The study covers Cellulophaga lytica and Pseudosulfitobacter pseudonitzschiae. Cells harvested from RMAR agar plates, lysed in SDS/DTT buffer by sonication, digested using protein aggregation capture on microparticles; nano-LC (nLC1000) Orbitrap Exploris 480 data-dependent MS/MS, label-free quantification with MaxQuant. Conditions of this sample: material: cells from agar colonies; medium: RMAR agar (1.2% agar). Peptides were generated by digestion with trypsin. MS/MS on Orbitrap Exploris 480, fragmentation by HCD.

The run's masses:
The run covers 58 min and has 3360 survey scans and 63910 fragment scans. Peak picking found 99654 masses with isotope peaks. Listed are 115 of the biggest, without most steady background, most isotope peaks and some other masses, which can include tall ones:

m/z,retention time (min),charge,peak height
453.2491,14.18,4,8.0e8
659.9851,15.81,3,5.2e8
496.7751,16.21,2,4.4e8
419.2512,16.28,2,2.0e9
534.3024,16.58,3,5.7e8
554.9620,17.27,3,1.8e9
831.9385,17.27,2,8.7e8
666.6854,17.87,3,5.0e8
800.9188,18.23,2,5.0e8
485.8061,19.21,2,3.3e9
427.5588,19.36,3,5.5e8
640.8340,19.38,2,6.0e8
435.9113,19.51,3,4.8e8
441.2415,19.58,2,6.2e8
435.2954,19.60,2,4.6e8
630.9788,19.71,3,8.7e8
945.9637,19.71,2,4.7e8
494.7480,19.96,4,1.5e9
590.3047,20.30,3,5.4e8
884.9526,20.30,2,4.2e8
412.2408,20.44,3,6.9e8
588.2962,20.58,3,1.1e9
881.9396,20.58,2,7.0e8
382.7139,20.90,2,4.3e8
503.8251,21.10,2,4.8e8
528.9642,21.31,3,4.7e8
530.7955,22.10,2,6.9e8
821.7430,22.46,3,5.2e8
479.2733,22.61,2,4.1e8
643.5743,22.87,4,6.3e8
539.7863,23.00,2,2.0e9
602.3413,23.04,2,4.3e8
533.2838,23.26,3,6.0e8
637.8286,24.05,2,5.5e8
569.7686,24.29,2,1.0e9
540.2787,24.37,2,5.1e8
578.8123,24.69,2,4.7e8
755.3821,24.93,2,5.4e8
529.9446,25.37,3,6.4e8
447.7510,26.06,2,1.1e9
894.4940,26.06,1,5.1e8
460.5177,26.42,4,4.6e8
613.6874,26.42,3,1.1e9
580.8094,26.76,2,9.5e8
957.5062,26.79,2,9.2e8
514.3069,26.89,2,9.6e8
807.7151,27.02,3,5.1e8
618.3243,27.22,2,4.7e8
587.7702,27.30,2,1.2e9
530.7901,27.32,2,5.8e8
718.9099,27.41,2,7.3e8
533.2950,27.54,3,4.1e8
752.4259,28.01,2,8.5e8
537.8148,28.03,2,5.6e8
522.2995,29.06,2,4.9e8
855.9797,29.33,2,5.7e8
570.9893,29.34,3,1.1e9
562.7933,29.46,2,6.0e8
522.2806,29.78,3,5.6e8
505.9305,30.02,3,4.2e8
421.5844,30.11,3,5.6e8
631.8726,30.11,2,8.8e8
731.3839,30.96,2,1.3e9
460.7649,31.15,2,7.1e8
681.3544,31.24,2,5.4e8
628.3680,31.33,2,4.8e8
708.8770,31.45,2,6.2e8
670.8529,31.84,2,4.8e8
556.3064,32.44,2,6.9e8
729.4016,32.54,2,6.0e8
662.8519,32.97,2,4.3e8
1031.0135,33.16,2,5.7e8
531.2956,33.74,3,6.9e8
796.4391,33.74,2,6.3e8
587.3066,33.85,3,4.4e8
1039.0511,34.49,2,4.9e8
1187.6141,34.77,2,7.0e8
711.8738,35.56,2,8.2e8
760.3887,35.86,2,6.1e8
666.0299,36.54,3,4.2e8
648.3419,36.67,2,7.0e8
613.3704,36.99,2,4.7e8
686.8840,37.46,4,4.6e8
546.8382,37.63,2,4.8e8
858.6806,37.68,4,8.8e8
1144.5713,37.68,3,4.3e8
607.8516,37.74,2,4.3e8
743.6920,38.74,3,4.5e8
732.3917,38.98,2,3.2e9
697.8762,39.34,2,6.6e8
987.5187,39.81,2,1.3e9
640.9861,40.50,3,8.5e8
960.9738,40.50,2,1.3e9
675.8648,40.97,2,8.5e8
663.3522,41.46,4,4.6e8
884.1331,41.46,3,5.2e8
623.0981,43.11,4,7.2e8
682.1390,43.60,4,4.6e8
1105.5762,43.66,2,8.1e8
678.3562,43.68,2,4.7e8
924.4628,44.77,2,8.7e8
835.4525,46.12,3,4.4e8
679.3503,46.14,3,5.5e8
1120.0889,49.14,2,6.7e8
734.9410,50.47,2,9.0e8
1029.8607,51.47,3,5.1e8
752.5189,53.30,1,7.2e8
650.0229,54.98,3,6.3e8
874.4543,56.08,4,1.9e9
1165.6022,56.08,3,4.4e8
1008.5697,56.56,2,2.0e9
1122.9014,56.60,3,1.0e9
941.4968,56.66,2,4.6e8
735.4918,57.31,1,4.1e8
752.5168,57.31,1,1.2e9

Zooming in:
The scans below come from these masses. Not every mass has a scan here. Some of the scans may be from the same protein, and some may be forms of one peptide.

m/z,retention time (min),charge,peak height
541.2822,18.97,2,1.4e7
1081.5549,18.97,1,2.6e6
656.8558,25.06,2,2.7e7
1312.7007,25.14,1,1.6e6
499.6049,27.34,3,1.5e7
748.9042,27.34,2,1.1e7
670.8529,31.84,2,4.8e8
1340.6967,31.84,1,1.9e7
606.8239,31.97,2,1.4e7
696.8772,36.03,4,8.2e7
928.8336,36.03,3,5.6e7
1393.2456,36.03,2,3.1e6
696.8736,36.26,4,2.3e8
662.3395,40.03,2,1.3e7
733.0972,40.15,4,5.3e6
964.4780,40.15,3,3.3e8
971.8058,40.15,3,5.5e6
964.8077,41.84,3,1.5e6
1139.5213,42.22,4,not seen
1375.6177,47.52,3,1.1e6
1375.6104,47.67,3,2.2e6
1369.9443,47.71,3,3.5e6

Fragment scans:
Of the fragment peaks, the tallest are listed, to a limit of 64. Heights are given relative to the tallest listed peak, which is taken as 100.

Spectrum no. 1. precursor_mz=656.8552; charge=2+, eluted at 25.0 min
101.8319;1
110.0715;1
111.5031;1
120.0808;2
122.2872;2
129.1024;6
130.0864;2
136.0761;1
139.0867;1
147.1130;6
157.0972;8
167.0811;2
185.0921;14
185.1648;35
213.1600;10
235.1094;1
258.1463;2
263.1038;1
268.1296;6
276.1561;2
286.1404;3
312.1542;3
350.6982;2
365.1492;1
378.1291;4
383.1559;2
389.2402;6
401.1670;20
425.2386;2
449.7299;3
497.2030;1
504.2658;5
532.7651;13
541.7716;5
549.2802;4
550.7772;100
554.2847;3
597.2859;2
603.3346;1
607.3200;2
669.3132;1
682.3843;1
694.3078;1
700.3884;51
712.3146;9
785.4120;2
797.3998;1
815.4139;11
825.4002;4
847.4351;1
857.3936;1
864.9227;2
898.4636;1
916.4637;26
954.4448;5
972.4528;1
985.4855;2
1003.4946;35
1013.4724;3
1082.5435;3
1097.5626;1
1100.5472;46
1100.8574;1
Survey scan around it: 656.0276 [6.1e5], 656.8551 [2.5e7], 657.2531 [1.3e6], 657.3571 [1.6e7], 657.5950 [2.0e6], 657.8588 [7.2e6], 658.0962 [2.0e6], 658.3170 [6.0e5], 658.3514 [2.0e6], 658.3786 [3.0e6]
Peptide: VIPSTDPVDLEK, confident
Explained peaks:
129.1024 → y1-H2O
130.0864 → y1-NH3
147.1130 → y1
157.0972 → internal-PS-CO
167.0811 → internal-PS-H2O
185.0921 → internal-PS
185.1648 → a2
213.1600 → b2
258.1463 → y2-H2O
268.1296 → internal-PST-H2O
276.1561 → y2
286.1404 → internal-PST
312.1542 → internal-DPV
350.6982 → y6^2
389.2402 → y3
401.1670 → internal-PSTD
425.2386 → internal-PVDL
449.7299 → y8-H2O^2
504.2658 → y4
541.7716 → y10-H2O^2
550.7772 → y10^2
554.2847 → internal-PVDLE
597.2859 → internal-PSTDPV
603.3346 → y5
607.3200 → y11^2
682.3843 → y6-H2O
700.3884 → y6
797.3998 → y7-H2O
815.4139 → y7
916.4637 → y8
985.4855 → y9-H2O
1003.4946 → y9
1082.5435 → y10-H2O
1100.5472 → y10

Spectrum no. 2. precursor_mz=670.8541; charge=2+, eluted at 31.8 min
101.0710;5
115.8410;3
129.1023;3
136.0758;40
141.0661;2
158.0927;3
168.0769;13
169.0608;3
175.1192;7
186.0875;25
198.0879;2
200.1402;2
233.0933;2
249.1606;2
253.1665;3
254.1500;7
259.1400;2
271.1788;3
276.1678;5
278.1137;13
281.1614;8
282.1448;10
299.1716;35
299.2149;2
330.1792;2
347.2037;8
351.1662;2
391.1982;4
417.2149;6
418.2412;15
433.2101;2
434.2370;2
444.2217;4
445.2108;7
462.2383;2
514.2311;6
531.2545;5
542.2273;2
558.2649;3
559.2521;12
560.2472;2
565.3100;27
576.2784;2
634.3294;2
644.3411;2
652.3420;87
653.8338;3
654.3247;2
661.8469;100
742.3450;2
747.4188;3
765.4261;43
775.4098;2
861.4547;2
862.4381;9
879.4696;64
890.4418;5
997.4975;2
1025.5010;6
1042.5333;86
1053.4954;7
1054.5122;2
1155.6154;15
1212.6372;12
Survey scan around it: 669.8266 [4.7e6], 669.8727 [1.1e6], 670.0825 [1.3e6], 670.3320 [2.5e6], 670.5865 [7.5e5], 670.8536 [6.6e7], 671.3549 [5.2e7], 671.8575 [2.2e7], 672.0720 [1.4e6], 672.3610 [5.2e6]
Peptide: QGIYNLSFAATR, confident
Explained peaks:
101.0710 → a1
136.0758 → Imm-Y
158.0927 → a2
168.0769 → b2-H2O
169.0608 → b2-NH3
175.1192 → y1
186.0875 → b2
259.1400 → y2-NH3
271.1788 → a3
276.1678 → y2
278.1137 → internal-YN
281.1614 → b3-H2O
282.1448 → b3-NH3
299.1716 → b3
330.1792 → y3-NH3
347.2037 → y3
391.1982 → internal-IYN
418.2412 → y4
434.2370 → a4
444.2217 → b4-H2O
445.2108 → b4-NH3
462.2383 → b4
558.2649 → b5-H2O
559.2521 → b5-NH3
565.3100 → y5
576.2784 → b5
634.3294 → y6-H2O
652.3420 → y6
661.8469 → precursor-H2O^2
747.4188 → y7-H2O
765.4261 → y7
861.4547 → y8-H2O
862.4381 → y8-NH3
879.4696 → y8
1025.5010 → y9-NH3
1042.5333 → y9
1155.6154 → y10
1212.6372 → y11

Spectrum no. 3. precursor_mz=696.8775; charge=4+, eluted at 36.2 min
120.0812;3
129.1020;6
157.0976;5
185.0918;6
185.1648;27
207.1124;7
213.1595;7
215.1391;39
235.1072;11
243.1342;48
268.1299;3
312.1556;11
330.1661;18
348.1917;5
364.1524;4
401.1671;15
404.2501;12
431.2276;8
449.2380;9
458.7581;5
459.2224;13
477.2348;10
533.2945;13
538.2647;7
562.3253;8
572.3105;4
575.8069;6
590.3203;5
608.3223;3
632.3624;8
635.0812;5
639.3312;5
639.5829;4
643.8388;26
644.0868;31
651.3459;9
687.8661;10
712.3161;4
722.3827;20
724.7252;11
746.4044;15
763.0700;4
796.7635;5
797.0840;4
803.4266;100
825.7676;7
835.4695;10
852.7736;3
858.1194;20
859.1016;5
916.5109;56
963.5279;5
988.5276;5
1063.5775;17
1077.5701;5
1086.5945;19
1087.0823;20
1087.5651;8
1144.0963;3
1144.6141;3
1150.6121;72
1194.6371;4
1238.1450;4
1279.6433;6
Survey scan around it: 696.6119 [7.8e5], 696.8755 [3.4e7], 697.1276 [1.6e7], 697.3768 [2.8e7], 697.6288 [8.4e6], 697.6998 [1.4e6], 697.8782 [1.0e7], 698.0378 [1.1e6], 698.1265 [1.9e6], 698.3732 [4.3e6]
Peptide: VIPSTDPVDLEKVADKNGAIALEFSR, fairly confident
Explained peaks:
120.0812 → Imm-F
185.1648 → a2
213.1595 → b2
312.1556 → internal-DPV
364.1524 → internal-EFS
401.1671 → internal-PSTD
477.2348 → internal-LEFS
538.2647 → y4
639.3312 → b12-NH3^2
643.8388 → y24^4
644.0868 → y24^4 iso1
651.3459 → y5
687.8661 → y13-NH3^2
722.3827 → y6
724.7252 → y20^3
763.0700 → y21^3
796.7635 → y22^3
825.7676 → y23^3
835.4695 → y7
858.1194 → y24^3
963.5279 → y9
988.5276 → y18^2
1077.5701 → y10
1086.5945 → y20^2
1144.0963 → y21^2
1194.6371 → y22^2
1238.1450 → y23^2

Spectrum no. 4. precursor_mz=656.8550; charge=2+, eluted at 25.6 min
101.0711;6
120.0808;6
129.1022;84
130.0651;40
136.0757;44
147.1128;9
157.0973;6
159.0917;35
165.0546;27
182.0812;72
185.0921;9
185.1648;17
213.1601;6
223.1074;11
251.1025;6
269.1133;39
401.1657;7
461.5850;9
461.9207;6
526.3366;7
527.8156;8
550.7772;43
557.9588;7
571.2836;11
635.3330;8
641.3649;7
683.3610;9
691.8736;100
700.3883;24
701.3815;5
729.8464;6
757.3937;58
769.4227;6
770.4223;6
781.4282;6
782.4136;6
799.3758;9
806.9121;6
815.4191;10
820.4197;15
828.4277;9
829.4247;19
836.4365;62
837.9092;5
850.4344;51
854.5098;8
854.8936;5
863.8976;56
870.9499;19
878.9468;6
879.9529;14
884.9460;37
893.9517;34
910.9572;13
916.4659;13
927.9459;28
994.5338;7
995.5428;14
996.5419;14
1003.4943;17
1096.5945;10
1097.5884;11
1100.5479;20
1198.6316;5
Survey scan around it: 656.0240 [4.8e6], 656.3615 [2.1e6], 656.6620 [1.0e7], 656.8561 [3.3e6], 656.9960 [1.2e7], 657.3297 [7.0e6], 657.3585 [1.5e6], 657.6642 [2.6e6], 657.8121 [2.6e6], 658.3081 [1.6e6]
The same precursor as scan 1. The peaks in common include scan 1's b2, y1, y6, y7, y8, y9, y10 and y10^2.
Peptide: VIPSTDPVDLEK, fairly confident
Explained peaks:
129.1022 → y1-H2O
147.1128 → y1
185.1648 → a2
213.1601 → b2
550.7772 → y10^2
683.3610 → y6-NH3
700.3883 → y6
815.4191 → y7
916.4659 → y8
1003.4943 → y9
1100.5479 → y10
Likely co-fragmented peptide: KQAVVDQTTGGVDFLMKK, charge 3, m/z 655.69; its peaks: b5 526.3366, b6 641.3649, b7 769.4227, y6 781.4282, y9 994.5338

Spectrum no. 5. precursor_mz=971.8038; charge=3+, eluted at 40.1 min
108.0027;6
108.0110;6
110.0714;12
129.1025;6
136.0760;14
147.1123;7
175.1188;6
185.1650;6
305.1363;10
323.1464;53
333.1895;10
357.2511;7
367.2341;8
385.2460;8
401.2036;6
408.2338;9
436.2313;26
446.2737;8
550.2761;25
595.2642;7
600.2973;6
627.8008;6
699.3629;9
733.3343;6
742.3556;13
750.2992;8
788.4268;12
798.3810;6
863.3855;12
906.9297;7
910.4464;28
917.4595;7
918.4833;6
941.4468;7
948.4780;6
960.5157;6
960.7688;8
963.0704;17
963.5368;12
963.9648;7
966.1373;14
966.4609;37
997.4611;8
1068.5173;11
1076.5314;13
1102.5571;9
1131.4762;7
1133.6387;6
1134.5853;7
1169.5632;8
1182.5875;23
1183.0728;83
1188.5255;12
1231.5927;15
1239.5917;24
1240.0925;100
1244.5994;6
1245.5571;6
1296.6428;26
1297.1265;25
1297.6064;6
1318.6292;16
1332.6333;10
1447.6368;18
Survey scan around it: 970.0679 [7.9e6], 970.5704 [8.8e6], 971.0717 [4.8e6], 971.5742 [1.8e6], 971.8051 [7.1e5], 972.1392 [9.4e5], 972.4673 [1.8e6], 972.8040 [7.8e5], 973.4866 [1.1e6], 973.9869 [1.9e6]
Peptide: ANHINPDGTLGAALDISENAENEVIASR with a sodium ion in place of a proton (+21.982 Da) (unlocalised), tentative
Explained peaks:
110.0714 → Imm-H
175.1188 → y1
305.1363 → b3-H2O
323.1464 → b3
333.1895 → y3
408.2338 → a4
436.2313 → b4
446.2737 → y4
550.2761 → b5
733.3343 → b15-NH3^2
788.4268 → y7
917.4595 → y8
966.1373 → precursor-NH3^3
1076.5314 → y21^2
1102.5571 → y10
1231.5927 → y11
1239.5917 → y24^2
1318.6292 → y12

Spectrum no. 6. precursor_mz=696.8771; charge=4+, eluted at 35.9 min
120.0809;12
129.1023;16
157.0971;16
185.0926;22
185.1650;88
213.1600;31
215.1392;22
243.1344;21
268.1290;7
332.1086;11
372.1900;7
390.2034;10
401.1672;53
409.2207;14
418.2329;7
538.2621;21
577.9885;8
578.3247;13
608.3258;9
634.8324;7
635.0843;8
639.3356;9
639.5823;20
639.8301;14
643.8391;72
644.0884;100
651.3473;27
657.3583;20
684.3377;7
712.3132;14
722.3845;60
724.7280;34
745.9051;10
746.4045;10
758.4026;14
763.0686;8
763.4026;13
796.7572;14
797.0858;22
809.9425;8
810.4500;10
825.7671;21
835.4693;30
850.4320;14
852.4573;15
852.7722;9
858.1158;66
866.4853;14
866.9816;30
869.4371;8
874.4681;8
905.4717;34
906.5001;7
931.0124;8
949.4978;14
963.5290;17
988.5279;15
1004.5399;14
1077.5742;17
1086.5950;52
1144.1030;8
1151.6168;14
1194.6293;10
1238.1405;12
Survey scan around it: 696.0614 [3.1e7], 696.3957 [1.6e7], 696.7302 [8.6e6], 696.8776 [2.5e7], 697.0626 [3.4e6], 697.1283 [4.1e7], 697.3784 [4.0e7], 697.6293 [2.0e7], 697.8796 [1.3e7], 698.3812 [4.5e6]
Same precursor as scan 3 and at about the same time. Shared peaks include that scan's y21^2, y21^3, y22^2, y22^3, y23^2, y23^3, y24^3 and y24^4.
Peptide: VIPSTDPVDLEKVADKNGAIALEFSR, confident
Explained peaks:
120.0809 → Imm-F
157.0971 → internal-PS-CO
185.0926 → internal-PS
185.1650 → a2
213.1600 → b2
215.1392 → internal-LE-CO
243.1344 → internal-LE
372.1900 → internal-LEF-H2O
390.2034 → internal-LEF
401.1672 → internal-PSTD
409.2207 → y3
418.2329 → y7^2
538.2621 → y4
639.3356 → b12-NH3^2
643.8391 → y24^4
644.0884 → y24^4 iso1
651.3473 → y5
722.3845 → y6
724.7280 → y20^3
745.9051 → y14^2
746.4045 → y14^2 iso1
763.0686 → y21^3
796.7572 → y22^3
797.0858 → y22^3 iso1
809.9425 → y15^2
810.4500 → y15^2 iso1
825.7671 → y23^3
835.4693 → y7
858.1158 → y24^3
874.4681 → y16^2
906.5001 → y8
931.0124 → y17^2
963.5290 → y9
988.5279 → y18^2
1077.5742 → y10
1086.5950 → y20^2
1144.1030 → y21^2
1194.6293 → y22^2
1238.1405 → y23^2
Likely co-fragmented peptide: SDEIVSIFSDGPK, charge 2, m/z 697.35; its peaks: b3 332.1086, y7 763.4026, y8 850.4320, y9 949.4978

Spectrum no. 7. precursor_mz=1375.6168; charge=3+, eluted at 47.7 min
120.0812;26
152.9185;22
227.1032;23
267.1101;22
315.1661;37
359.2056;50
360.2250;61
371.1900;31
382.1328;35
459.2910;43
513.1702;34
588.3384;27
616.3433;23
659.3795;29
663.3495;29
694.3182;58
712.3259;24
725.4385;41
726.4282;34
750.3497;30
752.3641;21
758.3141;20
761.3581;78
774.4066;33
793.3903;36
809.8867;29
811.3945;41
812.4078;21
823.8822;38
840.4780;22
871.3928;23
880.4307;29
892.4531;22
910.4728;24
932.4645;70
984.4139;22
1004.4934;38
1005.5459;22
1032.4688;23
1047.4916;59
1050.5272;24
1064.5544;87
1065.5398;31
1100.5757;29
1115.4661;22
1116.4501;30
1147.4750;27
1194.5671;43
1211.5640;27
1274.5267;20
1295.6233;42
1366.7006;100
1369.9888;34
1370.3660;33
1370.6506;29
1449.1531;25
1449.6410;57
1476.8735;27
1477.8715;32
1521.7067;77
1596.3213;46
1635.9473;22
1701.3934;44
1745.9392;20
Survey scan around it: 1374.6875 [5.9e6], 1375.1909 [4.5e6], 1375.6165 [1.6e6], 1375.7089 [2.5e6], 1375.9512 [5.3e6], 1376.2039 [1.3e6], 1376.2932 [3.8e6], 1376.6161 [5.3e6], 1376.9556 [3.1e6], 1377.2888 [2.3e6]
Peptide: SVQFSYVVDGEPENFM(+15.99)WNIDGGDPETFDGTDAEVNVK selected as M+1, leaning; else SVQFSYVVDGEPENFMW(+15.99)NIDGGDPETFDGTDAEVNVK selected as M+1, doubtful
The doubt is over which residue is modified.
Explained peaks, taking the likeliest candidate:
120.0812 → Imm-F
315.1661 → b3
360.2250 → y3
459.2910 → y4
588.3384 → y5
659.3795 → y6
694.3182 → b6-H2O
712.3259 → b6
752.3641 → y14-H2O^2
761.3581 → y14^2
774.4066 → y7
793.3903 → b7-H2O
811.3945 → b7
892.4531 → b8-H2O
910.4728 → b8
932.4645 → y9
1047.4916 → y10
1194.5671 → y11
1211.5640 → b11
1295.6233 → y12
1521.7067 → y14

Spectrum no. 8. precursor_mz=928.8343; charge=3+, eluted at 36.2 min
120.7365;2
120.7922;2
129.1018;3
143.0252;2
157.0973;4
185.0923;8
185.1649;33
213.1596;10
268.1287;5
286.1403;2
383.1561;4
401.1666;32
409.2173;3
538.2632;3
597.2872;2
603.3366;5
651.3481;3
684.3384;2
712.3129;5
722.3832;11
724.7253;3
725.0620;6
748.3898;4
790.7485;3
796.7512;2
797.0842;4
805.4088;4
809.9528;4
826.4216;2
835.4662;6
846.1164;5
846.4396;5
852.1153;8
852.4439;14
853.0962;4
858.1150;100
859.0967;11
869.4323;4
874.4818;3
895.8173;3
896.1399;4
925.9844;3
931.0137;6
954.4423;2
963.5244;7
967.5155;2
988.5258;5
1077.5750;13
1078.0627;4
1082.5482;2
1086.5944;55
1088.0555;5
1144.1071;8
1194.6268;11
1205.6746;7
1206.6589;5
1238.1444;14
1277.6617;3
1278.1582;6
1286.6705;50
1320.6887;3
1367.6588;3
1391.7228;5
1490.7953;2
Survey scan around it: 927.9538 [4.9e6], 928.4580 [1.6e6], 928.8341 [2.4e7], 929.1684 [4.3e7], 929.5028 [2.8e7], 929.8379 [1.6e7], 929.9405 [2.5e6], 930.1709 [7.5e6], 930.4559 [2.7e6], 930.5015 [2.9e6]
The same neutral mass as scan 3, in a different charge state and at about the same time. Shared peaks include scan 3's y9, y10, y18^2, y20^2, y21^2, y22^2, y23^2 and y24^3.
Peptide: VIPSTDPVDLEKVADKNGAIALEFSR, confident
Explained peaks:
157.0973 → internal-PS-CO
185.0923 → internal-PS
185.1649 → a2
213.1596 → b2
268.1287 → internal-PST-H2O
286.1403 → internal-PST
401.1666 → internal-PSTD
409.2173 → y3
538.2632 → y4
597.2872 → internal-PSTDPV
603.3366 → y11^2
651.3481 → y5
722.3832 → y6
809.9528 → y15^2
835.4662 → y7
858.1150 → y24^3
874.4818 → y16^2
931.0137 → y17^2
963.5244 → y9
988.5258 → y18^2
1077.5750 → y10
1078.0627 → y20-NH3^2
1086.5944 → y20^2
1144.1071 → y21^2
1194.6268 → y22^2
1205.6746 → y11
1238.1444 → y23^2
1277.6617 → b12-NH3
1278.1582 → y24-NH3^2
1286.6705 → y24^2
1320.6887 → y12
1391.7228 → y13
1490.7953 → y14

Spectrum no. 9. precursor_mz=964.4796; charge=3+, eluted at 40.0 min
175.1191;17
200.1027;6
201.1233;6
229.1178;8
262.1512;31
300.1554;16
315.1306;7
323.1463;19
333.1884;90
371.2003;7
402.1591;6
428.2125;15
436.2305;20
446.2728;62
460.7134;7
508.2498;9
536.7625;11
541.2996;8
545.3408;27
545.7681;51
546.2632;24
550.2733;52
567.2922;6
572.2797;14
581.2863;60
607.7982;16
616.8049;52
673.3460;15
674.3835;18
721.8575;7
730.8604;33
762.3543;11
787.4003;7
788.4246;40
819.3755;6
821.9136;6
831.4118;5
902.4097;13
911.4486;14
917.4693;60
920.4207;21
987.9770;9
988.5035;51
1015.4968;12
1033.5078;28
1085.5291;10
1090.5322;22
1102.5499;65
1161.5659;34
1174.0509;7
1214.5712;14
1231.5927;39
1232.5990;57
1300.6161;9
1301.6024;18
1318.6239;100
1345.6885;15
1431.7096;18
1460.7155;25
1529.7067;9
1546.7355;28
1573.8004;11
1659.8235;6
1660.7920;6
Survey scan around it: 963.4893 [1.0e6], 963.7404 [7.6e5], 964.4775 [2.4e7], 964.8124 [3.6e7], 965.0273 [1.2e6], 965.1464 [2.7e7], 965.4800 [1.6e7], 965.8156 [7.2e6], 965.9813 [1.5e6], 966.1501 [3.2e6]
Peptide: ANHINPDGTLGAALDISENAENEVIASR, confident
Explained peaks:
175.1191 → y1
200.1027 → internal-GAA
201.1233 → internal-IS
229.1178 → internal-LD
262.1512 → y2
300.1554 → internal-ALD
315.1306 → internal-ENA
323.1463 → b3
333.1884 → y3
402.1591 → internal-SENA
436.2305 → b4
446.2728 → y4
460.7134 → b9^2
508.2498 → b10-H2O^2
536.7625 → b11-H2O^2
545.3408 → y5
545.7681 → b11^2
550.2733 → b5
572.2797 → b12-H2O^2
581.2863 → b12^2
607.7982 → b13-H2O^2
616.8049 → b13^2
673.3460 → b14^2
674.3835 → y6
721.8575 → b15-H2O^2
730.8604 → b15^2
762.3543 → b7
787.4003 → b16^2
788.4246 → y7
819.3755 → b8
821.9136 → b17-H2O^2
902.4097 → b9-H2O
917.4693 → y8
920.4207 → b9
987.9770 → b20^2
988.5035 → y9
1015.4968 → b10-H2O
1033.5078 → b10
1085.5291 → y10-NH3
1090.5322 → b11
1102.5499 → y10
1161.5659 → b12
1174.0509 → b23^2
1231.5927 → y11
1232.5990 → b13
1300.6161 → y12-H2O
1301.6024 → y12-NH3
1318.6239 → y12
1345.6885 → b14
1431.7096 → y13
1460.7155 → b15
1529.7067 → y14-NH3
1546.7355 → y14
1573.8004 → b16
1659.8235 → y15

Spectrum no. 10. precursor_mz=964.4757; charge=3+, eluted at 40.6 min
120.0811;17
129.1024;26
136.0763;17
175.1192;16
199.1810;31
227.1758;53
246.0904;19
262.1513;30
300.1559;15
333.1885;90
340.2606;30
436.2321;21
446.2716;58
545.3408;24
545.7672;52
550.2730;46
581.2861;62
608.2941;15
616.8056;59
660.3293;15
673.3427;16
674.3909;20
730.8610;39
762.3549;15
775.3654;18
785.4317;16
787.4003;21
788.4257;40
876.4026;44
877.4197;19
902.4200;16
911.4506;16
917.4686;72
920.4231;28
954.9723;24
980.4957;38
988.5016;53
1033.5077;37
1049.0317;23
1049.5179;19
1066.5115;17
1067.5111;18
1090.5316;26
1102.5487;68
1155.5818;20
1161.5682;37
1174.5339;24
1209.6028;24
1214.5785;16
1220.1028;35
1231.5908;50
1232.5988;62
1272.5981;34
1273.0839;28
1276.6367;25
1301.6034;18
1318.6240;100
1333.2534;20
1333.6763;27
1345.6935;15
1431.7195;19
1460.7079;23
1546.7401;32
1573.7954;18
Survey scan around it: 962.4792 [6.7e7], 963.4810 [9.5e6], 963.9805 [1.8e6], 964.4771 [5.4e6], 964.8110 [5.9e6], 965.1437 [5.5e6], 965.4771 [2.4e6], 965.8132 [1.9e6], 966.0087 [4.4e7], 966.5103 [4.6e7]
Same precursor as scan 9. Recurring here: that scan's y7, y8, y9, y10, y11, y12, y13 and y14.
Peptide: ANHINPDGTLGAALDISENAENEVIASR, confident
Explained peaks:
175.1192 → y1
262.1513 → y2
300.1559 → internal-ALD
333.1885 → y3
436.2321 → b4
446.2716 → y4
545.3408 → y5
545.7672 → b11^2
550.2730 → b5
581.2861 → b12^2
608.2941 → b13-NH3^2
616.8056 → b13^2
673.3427 → b14^2
730.8610 → b15^2
762.3549 → b7
787.4003 → b16^2
788.4257 → y7
902.4200 → b9-H2O
917.4686 → y8
920.4231 → b9
988.5016 → y9
1033.5077 → b10
1090.5316 → b11
1102.5487 → y10
1161.5682 → b12
1231.5908 → y11
1232.5988 → b13
1276.6367 → y25-NH3^2
1301.6034 → y12-NH3
1318.6240 → y12
1345.6935 → b14
1431.7195 → y13
1460.7079 → b15
1546.7401 → y14
1573.7954 → b16

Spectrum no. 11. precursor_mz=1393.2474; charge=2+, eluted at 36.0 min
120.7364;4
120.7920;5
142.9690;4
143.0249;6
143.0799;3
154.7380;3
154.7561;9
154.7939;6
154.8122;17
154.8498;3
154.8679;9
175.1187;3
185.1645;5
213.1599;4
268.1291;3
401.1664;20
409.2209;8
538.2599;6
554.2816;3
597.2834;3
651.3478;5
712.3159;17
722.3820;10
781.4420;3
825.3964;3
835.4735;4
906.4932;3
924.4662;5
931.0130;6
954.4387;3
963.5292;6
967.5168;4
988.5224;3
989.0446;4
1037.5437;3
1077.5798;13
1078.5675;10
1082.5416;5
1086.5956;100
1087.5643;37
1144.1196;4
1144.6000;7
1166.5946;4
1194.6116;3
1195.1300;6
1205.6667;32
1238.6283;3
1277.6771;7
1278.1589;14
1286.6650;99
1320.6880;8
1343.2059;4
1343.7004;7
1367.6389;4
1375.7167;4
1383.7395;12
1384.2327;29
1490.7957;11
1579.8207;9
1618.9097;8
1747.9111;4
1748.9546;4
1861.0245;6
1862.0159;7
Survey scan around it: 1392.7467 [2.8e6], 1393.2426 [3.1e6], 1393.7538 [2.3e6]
Peptide: VIPSTDPVDLEKVADKNGAIALEFSR selected as M+1, confident
Explained peaks:
175.1187 → y1
185.1645 → a2
213.1599 → b2
401.1664 → internal-PSTD
409.2209 → y3
538.2599 → y4
554.2816 → internal-PVDLE
597.2834 → internal-PSTDPV
651.3478 → y5
722.3820 → y6
835.4735 → y7
906.4932 → y8
924.4662 → b9
931.0130 → y17^2
963.5292 → y9
988.5224 → y18^2
1037.5437 → b10
1077.5798 → y10
1086.5956 → y20^2
1144.1196 → y21^2
1166.5946 → b11
1194.6116 → y22^2
1205.6667 → y11
1277.6771 → b12-NH3
1278.1589 → y24-NH3^2
1286.6650 → y24^2
1320.6880 → y12
1343.2059 → y25^2
1343.7004 → y25^2 iso1
1383.7395 → precursor-H2O^2
1384.2327 → precursor-NH3^2
1490.7957 → y14
1579.8207 → b15
1618.9097 → y15
1747.9111 → y16
1861.0245 → y17
1862.0159 → y17 iso1

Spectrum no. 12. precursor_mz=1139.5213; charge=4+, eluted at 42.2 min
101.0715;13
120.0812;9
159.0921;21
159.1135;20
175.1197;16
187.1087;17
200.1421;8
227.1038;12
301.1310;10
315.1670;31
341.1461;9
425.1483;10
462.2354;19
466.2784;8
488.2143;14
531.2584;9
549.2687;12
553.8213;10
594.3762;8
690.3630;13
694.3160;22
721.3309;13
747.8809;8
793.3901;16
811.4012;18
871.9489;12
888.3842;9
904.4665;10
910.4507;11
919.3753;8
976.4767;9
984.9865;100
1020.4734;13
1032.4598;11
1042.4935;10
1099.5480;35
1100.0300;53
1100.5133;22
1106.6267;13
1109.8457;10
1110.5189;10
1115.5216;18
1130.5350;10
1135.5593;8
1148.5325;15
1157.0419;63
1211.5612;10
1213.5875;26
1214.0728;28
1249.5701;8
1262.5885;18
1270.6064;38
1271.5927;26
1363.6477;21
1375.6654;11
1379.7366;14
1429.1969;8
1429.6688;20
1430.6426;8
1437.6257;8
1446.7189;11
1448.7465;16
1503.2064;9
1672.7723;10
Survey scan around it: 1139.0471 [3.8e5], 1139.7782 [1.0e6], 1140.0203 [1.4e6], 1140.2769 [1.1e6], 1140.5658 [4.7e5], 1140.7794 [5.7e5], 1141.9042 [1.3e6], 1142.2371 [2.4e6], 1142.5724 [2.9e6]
Peptide: SVQFSYVVDGEPENFMWNIDGGDPETFDGTDAEVNVKYKR, confident
Explained peaks:
101.0715 → Imm-Q
120.0812 → Imm-F
159.0921 → Imm-W
159.1135 → a2
175.1197 → y1
187.1087 → b2
227.1038 → internal-EP
301.1310 → internal-WN
315.1670 → b3
341.1461 → internal-PEN
462.2354 → b4
466.2784 → y3
488.2143 → internal-PENF
531.2584 → b5-H2O
549.2687 → b5
553.8213 → y9^2
594.3762 → y4
690.3630 → y12^2
694.3160 → b6-H2O
747.8809 → y13^2
793.3901 → b7-H2O
811.4012 → b7
871.9489 → y15^2
976.4767 → y17-NH3^2
984.9865 → y17^2
1042.4935 → y18^2
1106.6267 → y9
1115.5216 → y29^3
1148.5325 → y21-NH3^2
1157.0419 → y21^2
1211.5612 → b11
1213.5875 → y22^2
1270.6064 → y23^2
1363.6477 → y24^2
1379.7366 → y12
1672.7723 → y29^2

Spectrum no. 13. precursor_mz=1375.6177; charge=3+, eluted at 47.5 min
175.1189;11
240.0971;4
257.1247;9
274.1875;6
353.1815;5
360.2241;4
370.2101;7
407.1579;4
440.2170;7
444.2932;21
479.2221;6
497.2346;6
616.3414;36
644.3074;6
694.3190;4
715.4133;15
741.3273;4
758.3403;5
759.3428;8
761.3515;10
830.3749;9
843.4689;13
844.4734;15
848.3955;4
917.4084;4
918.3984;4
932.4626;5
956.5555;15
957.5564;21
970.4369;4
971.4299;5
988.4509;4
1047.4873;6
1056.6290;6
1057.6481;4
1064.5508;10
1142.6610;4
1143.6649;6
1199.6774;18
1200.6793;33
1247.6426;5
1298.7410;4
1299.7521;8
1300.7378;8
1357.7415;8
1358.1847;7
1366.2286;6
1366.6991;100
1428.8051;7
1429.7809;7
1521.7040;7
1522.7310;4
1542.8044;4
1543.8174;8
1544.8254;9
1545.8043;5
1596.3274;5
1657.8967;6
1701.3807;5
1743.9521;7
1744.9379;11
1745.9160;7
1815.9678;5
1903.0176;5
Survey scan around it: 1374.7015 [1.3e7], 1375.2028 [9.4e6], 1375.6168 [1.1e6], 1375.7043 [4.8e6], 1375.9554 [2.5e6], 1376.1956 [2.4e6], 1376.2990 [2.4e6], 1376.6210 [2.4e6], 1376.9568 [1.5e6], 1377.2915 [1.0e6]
Peptide: SVQFSYVVDGEPENFM(+15.99)WNIDGGDPETFDGTDAEVNVK selected as M+1, tentative; else SVQFSYVVDGEPENFMW(+15.99)NIDGGDPETFDGTDAEVNVK selected as M+1, doubtful
The doubt is over which residue is modified.
Explained peaks, taking the likeliest candidate:
360.2241 → y3
694.3190 → b6-H2O
761.3515 → y14^2
932.4626 → y9
1047.4873 → y10
1521.7040 → y14

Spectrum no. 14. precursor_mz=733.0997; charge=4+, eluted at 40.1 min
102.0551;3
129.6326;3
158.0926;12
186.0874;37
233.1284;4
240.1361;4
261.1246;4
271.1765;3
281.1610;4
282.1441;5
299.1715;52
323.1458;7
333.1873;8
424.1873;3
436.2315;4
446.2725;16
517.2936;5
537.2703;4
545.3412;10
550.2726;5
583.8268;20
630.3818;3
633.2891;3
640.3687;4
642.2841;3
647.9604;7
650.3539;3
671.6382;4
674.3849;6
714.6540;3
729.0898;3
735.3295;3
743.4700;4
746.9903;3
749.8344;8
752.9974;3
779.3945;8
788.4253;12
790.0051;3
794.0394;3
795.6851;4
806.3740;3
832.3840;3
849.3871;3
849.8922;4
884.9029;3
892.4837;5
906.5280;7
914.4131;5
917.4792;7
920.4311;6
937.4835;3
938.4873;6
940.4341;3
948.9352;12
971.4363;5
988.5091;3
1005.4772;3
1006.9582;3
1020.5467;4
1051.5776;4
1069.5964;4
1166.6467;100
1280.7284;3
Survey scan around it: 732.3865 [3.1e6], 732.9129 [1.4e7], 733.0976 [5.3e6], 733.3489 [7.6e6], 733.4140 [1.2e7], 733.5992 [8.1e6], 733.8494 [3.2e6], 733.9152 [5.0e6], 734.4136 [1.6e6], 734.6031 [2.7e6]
Against scan 9, this peptide measures about 37.95 Da heavier. Recurring here: that scan's b9, y3, y4, y5, y6, y7, y8 and y9. Moved by the same mass, divided by the ion's charge: scan 9's b15^2 to 749.8344, b16^2 to 806.3740, b20^2 to 1006.9582.
Peptide: ANHINPDGTLGAALDISENAENEVIASR with a potassium ion in place of a proton (+37.956 Da); the site is not settled, fairly confident
Explained peaks:
102.0551 → Imm-E
158.0926 → a2
186.0874 → b2
323.1458 → b3
333.1873 → y3
436.2315 → b4
446.2725 → y4
545.3412 → y5
550.2726 → b5
674.3849 → y6
749.8344 → b15^2
788.4253 → y7
806.3740 → b16^2
849.3871 → y15^2
849.8922 → b17^2
884.9029 → y16^2
914.4131 → b18^2
917.4792 → y8
920.4311 → b9
940.4341 → y18-NH3^2
948.9352 → y18^2
971.4363 → b19^2
988.5091 → y9
1005.4772 → y19^2
1006.9582 → b20^2

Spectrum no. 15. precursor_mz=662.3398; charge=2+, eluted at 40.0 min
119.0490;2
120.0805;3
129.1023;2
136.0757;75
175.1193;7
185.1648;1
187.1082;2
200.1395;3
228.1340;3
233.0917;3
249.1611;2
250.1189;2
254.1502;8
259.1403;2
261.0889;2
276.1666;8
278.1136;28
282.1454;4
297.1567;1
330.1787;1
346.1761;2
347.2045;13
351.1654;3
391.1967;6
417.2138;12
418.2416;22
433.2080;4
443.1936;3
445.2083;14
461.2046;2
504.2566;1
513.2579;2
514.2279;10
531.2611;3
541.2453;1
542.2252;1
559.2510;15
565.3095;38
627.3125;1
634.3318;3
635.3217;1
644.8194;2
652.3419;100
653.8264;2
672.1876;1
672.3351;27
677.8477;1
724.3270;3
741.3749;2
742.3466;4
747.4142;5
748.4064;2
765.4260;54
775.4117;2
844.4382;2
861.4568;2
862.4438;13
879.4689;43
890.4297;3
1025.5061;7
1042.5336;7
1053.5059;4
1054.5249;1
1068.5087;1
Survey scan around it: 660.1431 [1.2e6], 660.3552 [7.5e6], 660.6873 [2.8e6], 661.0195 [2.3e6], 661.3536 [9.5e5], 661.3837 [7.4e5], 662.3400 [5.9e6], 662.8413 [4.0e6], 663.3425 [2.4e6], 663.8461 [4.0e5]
Relative to scan 2, the neutral mass is about 17.03 Da lighter. Recurring here: scan 2's y2, y3, y4, y5, y6, y7, y8 and y9. Shifted by that mass: scan 2's b3 to 282.1454, b4 to 445.2083, b5 to 559.2510.
Peptide: (-17.03)-QGIYNLSFAATR, confident
Explained peaks:
120.0805 → Imm-F
136.0757 → Imm-Y
175.1193 → y1
200.1395 → internal-NL-CO
228.1340 → internal-NL
250.1189 → internal-YN-CO
254.1502 → a3
259.1403 → y2-NH3
276.1666 → y2
278.1136 → internal-YN
282.1454 → b3
330.1787 → y3-NH3
347.2045 → y3
391.1967 → internal-IYN
417.2138 → a4
418.2416 → y4
445.2083 → b4
513.2579 → y9-NH3^2
541.2453 → b5-H2O
542.2252 → b5-NH3
559.2510 → b5
565.3095 → y5
634.3318 → y6-H2O
635.3217 → y6-NH3
652.3419 → y6
653.8264 → precursor-NH3^2
672.3351 → b6
742.3466 → b7-NH3
747.4142 → y7-H2O
748.4064 → y7-NH3
765.4260 → y7
861.4568 → y8-H2O
862.4438 → y8-NH3
879.4689 → y8
1025.5061 → y9-NH3
1042.5336 → y9

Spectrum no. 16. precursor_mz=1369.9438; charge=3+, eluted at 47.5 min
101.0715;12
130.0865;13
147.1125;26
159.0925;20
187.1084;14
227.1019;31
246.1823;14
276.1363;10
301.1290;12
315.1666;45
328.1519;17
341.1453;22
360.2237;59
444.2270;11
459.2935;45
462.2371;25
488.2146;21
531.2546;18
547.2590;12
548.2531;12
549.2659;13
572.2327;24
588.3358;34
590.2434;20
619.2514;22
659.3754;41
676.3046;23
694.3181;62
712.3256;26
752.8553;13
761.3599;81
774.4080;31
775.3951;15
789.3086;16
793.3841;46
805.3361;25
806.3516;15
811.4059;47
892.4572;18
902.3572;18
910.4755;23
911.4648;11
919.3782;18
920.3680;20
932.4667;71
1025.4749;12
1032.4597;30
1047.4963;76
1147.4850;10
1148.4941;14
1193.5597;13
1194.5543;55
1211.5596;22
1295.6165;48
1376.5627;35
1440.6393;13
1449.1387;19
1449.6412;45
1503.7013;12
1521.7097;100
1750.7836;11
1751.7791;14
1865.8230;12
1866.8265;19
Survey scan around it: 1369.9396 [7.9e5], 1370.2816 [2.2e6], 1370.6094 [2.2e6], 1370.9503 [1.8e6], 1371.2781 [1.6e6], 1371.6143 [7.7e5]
Compared with scan 12, the neutral mass is about 447.25 Da lighter. Recurring here: that scan's b2, b3, b4, b5, b7 and b11. Moved by the same mass, divided by the ion's charge: scan 12's y9 to 659.3754 (y6 here), y17^2 to 761.3599 (y14^2 here), y29^2 to 1449.1387 (y26^2 here).
Peptide: SVQFSYVVDGEPENFMWNIDGGDPETFDGTDAEVNVK, confident
Explained peaks:
101.0715 → Imm-Q
130.0865 → y1-NH3
147.1125 → y1
159.0925 → Imm-W
187.1084 → b2
227.1019 → internal-EP
246.1823 → y2
276.1363 → internal-QF
301.1290 → internal-WN
315.1666 → b3
328.1519 → internal-PET
341.1453 → internal-PEN
360.2237 → y3
444.2270 → b4-H2O
459.2935 → y4
462.2371 → b4
488.2146 → internal-PENF
531.2546 → b5-H2O
549.2659 → b5
588.3358 → y5
590.2434 → internal-PETFD
619.2514 → internal-PENFM
659.3754 → y6
694.3181 → b6-H2O
712.3256 → b6
752.8553 → y14-NH3^2
761.3599 → y14^2
774.4080 → y7
793.3841 → b7-H2O
805.3361 → internal-PENFMW
811.4059 → b7
892.4572 → b8-H2O
910.4755 → b8
932.4667 → y9
1047.4963 → y10
1193.5597 → b11-H2O
1194.5543 → y11
1211.5596 → b11
1295.6165 → y12
1440.6393 → y26-NH3^2
1449.1387 → y26^2
1449.6412 → y26^2 iso1
1503.7013 → y14-H2O
1521.7097 → y14
1750.7836 → y17
1751.7791 → y17 iso1
1865.8230 → y18
1866.8265 → y18 iso1

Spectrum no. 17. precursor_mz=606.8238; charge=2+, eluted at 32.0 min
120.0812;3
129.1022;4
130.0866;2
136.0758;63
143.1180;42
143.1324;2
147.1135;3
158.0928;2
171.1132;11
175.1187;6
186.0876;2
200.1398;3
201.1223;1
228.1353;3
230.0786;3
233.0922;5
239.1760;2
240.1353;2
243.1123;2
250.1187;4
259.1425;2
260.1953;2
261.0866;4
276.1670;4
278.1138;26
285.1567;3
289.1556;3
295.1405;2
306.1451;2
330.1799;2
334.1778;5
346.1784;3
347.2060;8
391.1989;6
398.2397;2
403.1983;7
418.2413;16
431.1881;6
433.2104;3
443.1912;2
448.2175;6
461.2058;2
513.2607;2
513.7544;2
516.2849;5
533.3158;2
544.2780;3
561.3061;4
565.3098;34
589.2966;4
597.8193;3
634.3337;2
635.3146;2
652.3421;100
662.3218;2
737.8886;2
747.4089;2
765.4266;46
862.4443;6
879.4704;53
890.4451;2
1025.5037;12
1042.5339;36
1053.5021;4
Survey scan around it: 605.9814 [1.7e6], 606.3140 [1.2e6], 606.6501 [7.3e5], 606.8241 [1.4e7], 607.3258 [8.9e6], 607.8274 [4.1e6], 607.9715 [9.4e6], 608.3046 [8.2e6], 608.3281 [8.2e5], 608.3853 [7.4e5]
Relative to scan 2, the neutral mass is about 128.06 Da lighter. Recurring here: scan 2's y2, y3, y4, y5, y6, y7, y8 and y9. Shifted by that mass: that scan's b3 to 171.1132 (b2 here), b4 to 334.1778 (b3 here), b5 to 448.2175 (b4 here).
Peptide: GIYNLSFAATR, confident
Explained peaks:
120.0812 → Imm-F
136.0758 → Imm-Y
143.1180 → a2
158.0928 → y1-NH3
171.1132 → b2
175.1187 → y1
200.1398 → internal-NL-CO
201.1223 → internal-LS
228.1353 → internal-NL
250.1187 → internal-YN-CO
259.1425 → y2-NH3
276.1670 → y2
278.1138 → internal-YN
306.1451 → internal-SFA
330.1799 → y3-NH3
334.1778 → b3
347.2060 → y3
391.1989 → internal-IYN
418.2413 → y4
448.2175 → b4
513.2607 → y9-NH3^2
544.2780 → b5-NH3
561.3061 → b5
565.3098 → y5
597.8193 → precursor-H2O^2
634.3337 → y6-H2O
635.3146 → y6-NH3
652.3421 → y6
747.4089 → y7-H2O
765.4266 → y7
862.4443 → y8-NH3
879.4704 → y8
1025.5037 → y9-NH3
1042.5339 → y9

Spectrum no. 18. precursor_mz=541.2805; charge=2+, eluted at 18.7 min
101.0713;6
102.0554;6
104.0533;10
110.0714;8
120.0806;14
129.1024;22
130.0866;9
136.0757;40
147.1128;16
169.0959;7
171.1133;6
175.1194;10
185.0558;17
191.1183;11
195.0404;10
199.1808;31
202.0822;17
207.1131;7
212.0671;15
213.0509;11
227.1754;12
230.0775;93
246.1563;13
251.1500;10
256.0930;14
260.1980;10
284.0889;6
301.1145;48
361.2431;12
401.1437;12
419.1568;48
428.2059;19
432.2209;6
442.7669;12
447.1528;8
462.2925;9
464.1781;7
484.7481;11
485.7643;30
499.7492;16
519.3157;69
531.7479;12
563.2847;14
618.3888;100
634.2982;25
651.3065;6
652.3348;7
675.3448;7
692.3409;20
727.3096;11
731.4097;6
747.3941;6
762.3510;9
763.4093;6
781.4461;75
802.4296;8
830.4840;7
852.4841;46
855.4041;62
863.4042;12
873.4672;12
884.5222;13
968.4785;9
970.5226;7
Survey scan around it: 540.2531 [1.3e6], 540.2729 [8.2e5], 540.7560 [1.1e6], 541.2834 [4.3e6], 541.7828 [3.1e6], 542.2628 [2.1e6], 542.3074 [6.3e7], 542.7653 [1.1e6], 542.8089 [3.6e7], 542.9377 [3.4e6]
Peptide: DNAYVGTTLK, confident
Explained peaks:
129.1024 → y1-H2O
130.0866 → y1-NH3
136.0757 → Imm-Y
147.1128 → y1
202.0822 → a2
212.0671 → b2-H2O
213.0509 → b2-NH3
230.0775 → b2
260.1980 → y2
284.0889 → b3-NH3
301.1145 → b3
361.2431 → y3
447.1528 → b4-NH3
462.2925 → y4
464.1781 → b4
519.3157 → y5
618.3888 → y6
781.4461 → y7
852.4841 → y8

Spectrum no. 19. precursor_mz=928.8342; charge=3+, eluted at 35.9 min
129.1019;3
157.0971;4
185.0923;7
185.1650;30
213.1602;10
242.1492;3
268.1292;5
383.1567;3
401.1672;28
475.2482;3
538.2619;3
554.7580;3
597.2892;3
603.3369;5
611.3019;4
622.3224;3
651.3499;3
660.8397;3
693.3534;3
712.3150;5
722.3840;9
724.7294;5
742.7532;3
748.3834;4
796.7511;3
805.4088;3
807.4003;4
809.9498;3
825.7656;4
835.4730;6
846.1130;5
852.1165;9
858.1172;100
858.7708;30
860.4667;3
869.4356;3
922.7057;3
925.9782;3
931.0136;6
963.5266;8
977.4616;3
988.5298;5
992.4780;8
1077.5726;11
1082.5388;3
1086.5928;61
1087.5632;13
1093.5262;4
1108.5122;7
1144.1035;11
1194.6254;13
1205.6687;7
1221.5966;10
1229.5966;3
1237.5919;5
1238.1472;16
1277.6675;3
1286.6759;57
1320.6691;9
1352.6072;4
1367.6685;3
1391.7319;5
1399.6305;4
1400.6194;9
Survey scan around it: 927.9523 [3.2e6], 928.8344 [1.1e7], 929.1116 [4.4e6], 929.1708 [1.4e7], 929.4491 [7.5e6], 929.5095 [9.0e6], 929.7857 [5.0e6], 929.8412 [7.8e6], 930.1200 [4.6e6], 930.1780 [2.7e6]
Same neutral mass as scan 3, at another charge and at about the same time. The peaks in common include that scan's y10, y18^2, y20^2, y21^2, y22^2, y23^2, y23^3 and y24^3.
Peptide: VIPSTDPVDLEKVADKNGAIALEFSR, confident
Explained peaks:
157.0971 → internal-PS-CO
185.0923 → internal-PS
185.1650 → a2
213.1602 → b2
242.1492 → internal-GAI
401.1672 → internal-PSTD
538.2619 → y4
597.2892 → internal-PSTDPV
603.3369 → y11^2
651.3499 → y5
722.3840 → y6
809.9498 → y15^2
825.7656 → y23^3
835.4730 → y7
858.1172 → y24^3
931.0136 → y17^2
963.5266 → y9
988.5298 → y18^2
1077.5726 → y10
1086.5928 → y20^2
1144.1035 → y21^2
1194.6254 → y22^2
1205.6687 → y11
1238.1472 → y23^2
1277.6675 → b12-NH3
1286.6759 → y24^2
1391.7319 → y13
Likely co-fragmented peptide: VVDNTPHDVMLVLDGSTGQNAFEQAK, charge 3, m/z 929.12; its peaks: y5 622.3224, y6 693.3534, y7 807.4003, y9 992.4780, y10 1093.5262, b10 1108.5122, b11 1221.5966, y12 1237.5919, b12 1320.6691, y13 1352.6072

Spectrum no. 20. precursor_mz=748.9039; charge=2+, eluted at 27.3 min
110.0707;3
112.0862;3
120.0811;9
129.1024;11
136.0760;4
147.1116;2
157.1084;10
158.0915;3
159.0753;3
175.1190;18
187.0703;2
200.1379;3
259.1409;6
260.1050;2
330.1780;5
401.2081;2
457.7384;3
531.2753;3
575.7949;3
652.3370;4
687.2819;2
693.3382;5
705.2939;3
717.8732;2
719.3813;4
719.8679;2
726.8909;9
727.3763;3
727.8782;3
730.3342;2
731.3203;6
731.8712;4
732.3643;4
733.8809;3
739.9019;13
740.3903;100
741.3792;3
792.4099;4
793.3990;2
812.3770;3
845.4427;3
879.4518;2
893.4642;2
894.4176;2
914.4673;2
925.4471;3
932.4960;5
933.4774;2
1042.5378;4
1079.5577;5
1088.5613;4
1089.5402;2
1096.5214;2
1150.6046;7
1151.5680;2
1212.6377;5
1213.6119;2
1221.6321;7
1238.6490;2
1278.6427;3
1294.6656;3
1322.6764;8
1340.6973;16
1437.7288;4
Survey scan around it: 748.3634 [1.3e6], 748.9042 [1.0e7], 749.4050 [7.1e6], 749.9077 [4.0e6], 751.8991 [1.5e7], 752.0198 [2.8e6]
Relative to scan 2, the neutral mass is about 156.10 Da heavier. The peaks in common include scan 2's y1, y6, y8, y9 and y11. Moved by the same mass: that scan's b5 to 732.3643 (b6 here).
Peptide: RQGIYNLSFAATR, confident
Explained peaks:
112.0862 → Imm-R-NH3
120.0811 → Imm-F
136.0760 → Imm-Y
157.1084 → y1-H2O
158.0915 → y1-NH3
175.1190 → y1
259.1409 → y2-NH3
330.1780 → y3-NH3
401.2081 → y4-NH3
457.7384 → b8-H2O^2
531.2753 → b9-H2O^2
575.7949 → b10^2
652.3370 → y6
732.3643 → b6
739.9019 → precursor-H2O^2
740.3903 → precursor-NH3^2
879.4518 → y8
914.4673 → b8-H2O
932.4960 → b8
1042.5378 → y9
1079.5577 → b9
1150.6046 → b10
1212.6377 → y11
1221.6321 → b11
1322.6764 → b12
1340.6973 → y12

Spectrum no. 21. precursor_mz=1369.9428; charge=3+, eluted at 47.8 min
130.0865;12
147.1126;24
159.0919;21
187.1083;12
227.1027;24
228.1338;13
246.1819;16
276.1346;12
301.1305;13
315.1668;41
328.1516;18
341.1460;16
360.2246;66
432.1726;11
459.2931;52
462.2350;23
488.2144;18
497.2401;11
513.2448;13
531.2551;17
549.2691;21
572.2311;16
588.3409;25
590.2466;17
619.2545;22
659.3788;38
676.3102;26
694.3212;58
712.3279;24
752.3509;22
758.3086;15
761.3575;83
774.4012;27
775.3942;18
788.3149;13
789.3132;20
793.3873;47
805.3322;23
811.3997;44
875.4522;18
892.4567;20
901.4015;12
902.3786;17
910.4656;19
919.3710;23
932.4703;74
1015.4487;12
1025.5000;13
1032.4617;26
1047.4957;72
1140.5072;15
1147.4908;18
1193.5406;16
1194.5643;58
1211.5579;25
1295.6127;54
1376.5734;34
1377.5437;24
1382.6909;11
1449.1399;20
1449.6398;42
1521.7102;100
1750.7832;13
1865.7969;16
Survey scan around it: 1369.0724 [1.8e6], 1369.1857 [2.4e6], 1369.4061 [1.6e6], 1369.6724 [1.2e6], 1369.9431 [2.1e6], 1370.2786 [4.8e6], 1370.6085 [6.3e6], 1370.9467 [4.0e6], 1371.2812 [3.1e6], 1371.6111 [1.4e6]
Same precursor as scan 16 and at about the same time. Recurring here: scan 16's y10, y11, y12, y14, y14^2, y17, y18 and y26^2.
Peptide: SVQFSYVVDGEPENFMWNIDGGDPETFDGTDAEVNVK, confident
Explained peaks:
130.0865 → y1-NH3
147.1126 → y1
159.0919 → Imm-W
187.1083 → b2
227.1027 → internal-EP
228.1338 → internal-VQ
246.1819 → y2
276.1346 → internal-QF
301.1305 → internal-WN
315.1668 → b3
328.1516 → internal-PET
341.1460 → internal-PEN
360.2246 → y3
432.1726 → internal-MWN
459.2931 → y4
462.2350 → b4
488.2144 → internal-PENF
497.2401 → internal-FSYV
531.2551 → b5-H2O
549.2691 → b5
588.3409 → y5
590.2466 → internal-PETFD
619.2545 → internal-PENFM
659.3788 → y6
694.3212 → b6-H2O
712.3279 → b6
752.3509 → y14-H2O^2
761.3575 → y14^2
774.4012 → y7
793.3873 → b7-H2O
805.3322 → internal-PENFMW
811.3997 → b7
875.4522 → y8
892.4567 → b8-H2O
910.4656 → b8
932.4703 → y9
1025.5000 → b9
1047.4957 → y10
1193.5406 → b11-H2O
1194.5643 → y11
1211.5579 → b11
1295.6127 → y12
1449.1399 → y26^2
1449.6398 → y26^2 iso1
1521.7102 → y14
1750.7832 → y17
1865.7969 → y18

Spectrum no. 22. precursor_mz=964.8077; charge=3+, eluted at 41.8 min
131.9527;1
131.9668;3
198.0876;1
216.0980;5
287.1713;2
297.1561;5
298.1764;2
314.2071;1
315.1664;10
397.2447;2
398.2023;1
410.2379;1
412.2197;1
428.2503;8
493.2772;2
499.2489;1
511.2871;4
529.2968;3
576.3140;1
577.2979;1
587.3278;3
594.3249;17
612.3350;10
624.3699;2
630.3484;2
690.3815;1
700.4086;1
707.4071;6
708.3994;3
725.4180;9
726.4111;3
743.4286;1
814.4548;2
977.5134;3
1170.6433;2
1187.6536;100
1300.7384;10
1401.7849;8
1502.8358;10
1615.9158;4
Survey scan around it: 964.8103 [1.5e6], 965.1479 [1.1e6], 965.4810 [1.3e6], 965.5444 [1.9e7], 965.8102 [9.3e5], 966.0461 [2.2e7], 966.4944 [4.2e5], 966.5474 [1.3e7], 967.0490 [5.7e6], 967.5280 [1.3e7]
Peptide: unknown

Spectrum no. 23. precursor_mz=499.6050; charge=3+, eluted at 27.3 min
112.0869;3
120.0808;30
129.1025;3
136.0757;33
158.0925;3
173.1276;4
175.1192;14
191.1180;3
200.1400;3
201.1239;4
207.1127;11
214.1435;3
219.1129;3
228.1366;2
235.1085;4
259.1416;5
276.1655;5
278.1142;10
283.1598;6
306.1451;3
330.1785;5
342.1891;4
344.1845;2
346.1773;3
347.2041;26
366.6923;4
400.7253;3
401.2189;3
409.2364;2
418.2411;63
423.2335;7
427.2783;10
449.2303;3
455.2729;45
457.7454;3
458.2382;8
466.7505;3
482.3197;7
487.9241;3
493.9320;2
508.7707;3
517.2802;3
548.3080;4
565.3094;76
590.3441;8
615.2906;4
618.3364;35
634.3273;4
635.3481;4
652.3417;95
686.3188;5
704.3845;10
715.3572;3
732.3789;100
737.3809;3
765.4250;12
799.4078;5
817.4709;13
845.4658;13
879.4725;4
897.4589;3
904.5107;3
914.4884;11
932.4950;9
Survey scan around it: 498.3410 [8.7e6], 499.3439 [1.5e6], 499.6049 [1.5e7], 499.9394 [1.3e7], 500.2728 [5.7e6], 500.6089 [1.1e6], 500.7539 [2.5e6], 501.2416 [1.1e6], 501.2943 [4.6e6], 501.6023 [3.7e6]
The same neutral mass as scan 20, at another charge and at about the same time. The peaks in common include scan 20's b6, b8, y1 and y6.
Peptide: RQGIYNLSFAATR, confident
Explained peaks:
112.0869 → Imm-R-NH3
120.0808 → Imm-F
136.0757 → Imm-Y
158.0925 → y1-NH3
173.1276 → internal-LS-CO
175.1192 → y1
191.1180 → internal-FA-CO
200.1400 → internal-NL-CO
201.1239 → internal-LS
207.1127 → internal-SF-CO
219.1129 → internal-FA
228.1366 → internal-NL
235.1085 → internal-SF
259.1416 → y2-NH3
276.1655 → y2
278.1142 → internal-YN
283.1598 → y5^2
306.1451 → internal-SFA
330.1785 → y3-NH3
342.1891 → b3
347.2041 → y3
366.6923 → b6^2
401.2189 → y4-NH3
418.2411 → y4
423.2335 → b7^2
427.2783 → a4
455.2729 → b4
457.7454 → b8-H2O^2
458.2382 → b8-NH3^2
466.7505 → b8^2
493.9320 → precursor-NH3^3
565.3094 → y5
590.3441 → a5
618.3364 → b5
634.3273 → y6-H2O
652.3417 → y6
704.3845 → a6
715.3572 → b6-NH3
732.3789 → b6
765.4250 → y7
817.4709 → a7
845.4658 → b7
879.4725 → y8
914.4884 → b8-H2O
932.4950 → b8

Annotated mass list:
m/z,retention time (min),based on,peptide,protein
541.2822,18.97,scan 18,DNAYVGTTLK,PKD/Chitinase domain-containing protein (F0RI25)
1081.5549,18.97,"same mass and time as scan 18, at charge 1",DNAYVGTTLK,PKD/Chitinase domain-containing protein (F0RI25)
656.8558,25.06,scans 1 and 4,VIPSTDPVDLEK,PKD/Chitinase domain-containing protein (F0RI25)
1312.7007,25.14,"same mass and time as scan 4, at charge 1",VIPSTDPVDLEK,PKD/Chitinase domain-containing protein (F0RI25)
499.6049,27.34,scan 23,RQGIYNLSFAATR,PKD/Chitinase domain-containing protein (F0RI25)
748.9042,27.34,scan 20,RQGIYNLSFAATR,PKD/Chitinase domain-containing protein (F0RI25)
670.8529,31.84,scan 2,QGIYNLSFAATR,PKD/Chitinase domain-containing protein (F0RI25)
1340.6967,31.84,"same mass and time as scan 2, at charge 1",QGIYNLSFAATR,PKD/Chitinase domain-containing protein (F0RI25)
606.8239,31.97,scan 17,GIYNLSFAATR,PKD/Chitinase domain-containing protein (F0RI25)
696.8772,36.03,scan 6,VIPSTDPVDLEKVADKNGAIALEFSR,PKD/Chitinase domain-containing protein (F0RI25)
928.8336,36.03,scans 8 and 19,VIPSTDPVDLEKVADKNGAIALEFSR,PKD/Chitinase domain-containing protein (F0RI25)
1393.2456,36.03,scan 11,VIPSTDPVDLEKVADKNGAIALEFSR selected as M+1,PKD/Chitinase domain-containing protein (F0RI25)
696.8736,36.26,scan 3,VIPSTDPVDLEKVADKNGAIALEFSR,PKD/Chitinase domain-containing protein (F0RI25)
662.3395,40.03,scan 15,(-17.03)-QGIYNLSFAATR,PKD/Chitinase domain-containing protein (F0RI25)
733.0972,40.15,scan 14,"ANHINPDGTLGAALDISENAENEVIASR and a potassium ion in place of a proton (+37.956 Da), position not fixed by the fragments",PKD/Chitinase domain-containing protein (F0RI25)
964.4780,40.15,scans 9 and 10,ANHINPDGTLGAALDISENAENEVIASR,PKD/Chitinase domain-containing protein (F0RI25)
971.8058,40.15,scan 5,"ANHINPDGTLGAALDISENAENEVIASR plus a sodium ion in place of a proton (+21.982 Da), site not determined (only a guess)","PKD/Chitinase domain-containing protein (F0RI25), if the peptide is right"
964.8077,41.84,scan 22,unlabelled,-
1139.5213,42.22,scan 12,SVQFSYVVDGEPENFMWNIDGGDPETFDGTDAEVNVKYKR,PKD/Chitinase domain-containing protein (F0RI25)
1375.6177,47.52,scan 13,SVQFSYVVDGEPENFM(+15.99)WNIDGGDPETFDGTDAEVNVK selected as M+1 (only a guess),"PKD/Chitinase domain-containing protein (F0RI25), if the peptide is right"
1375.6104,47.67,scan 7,SVQFSYVVDGEPENFM(+15.99)WNIDGGDPETFDGTDAEVNVK selected as M+1 (site uncertain),PKD/Chitinase domain-containing protein (F0RI25)
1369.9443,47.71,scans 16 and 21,SVQFSYVVDGEPENFMWNIDGGDPETFDGTDAEVNVK,PKD/Chitinase domain-containing protein (F0RI25)

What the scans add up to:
- Scans 1, 2, 3, 4, 6, 7, 8, 9, 10, 11, 12, 14, 15, 16, 17, 18, 19, 20, 21 and 23: 9 peptides of PKD/Chitinase domain-containing protein (Celly_2489, F0RI25). These scans cover residues 107-116, 138-217 and 234-259 of its 521 residues. Scans 5 and 13 may belong here too.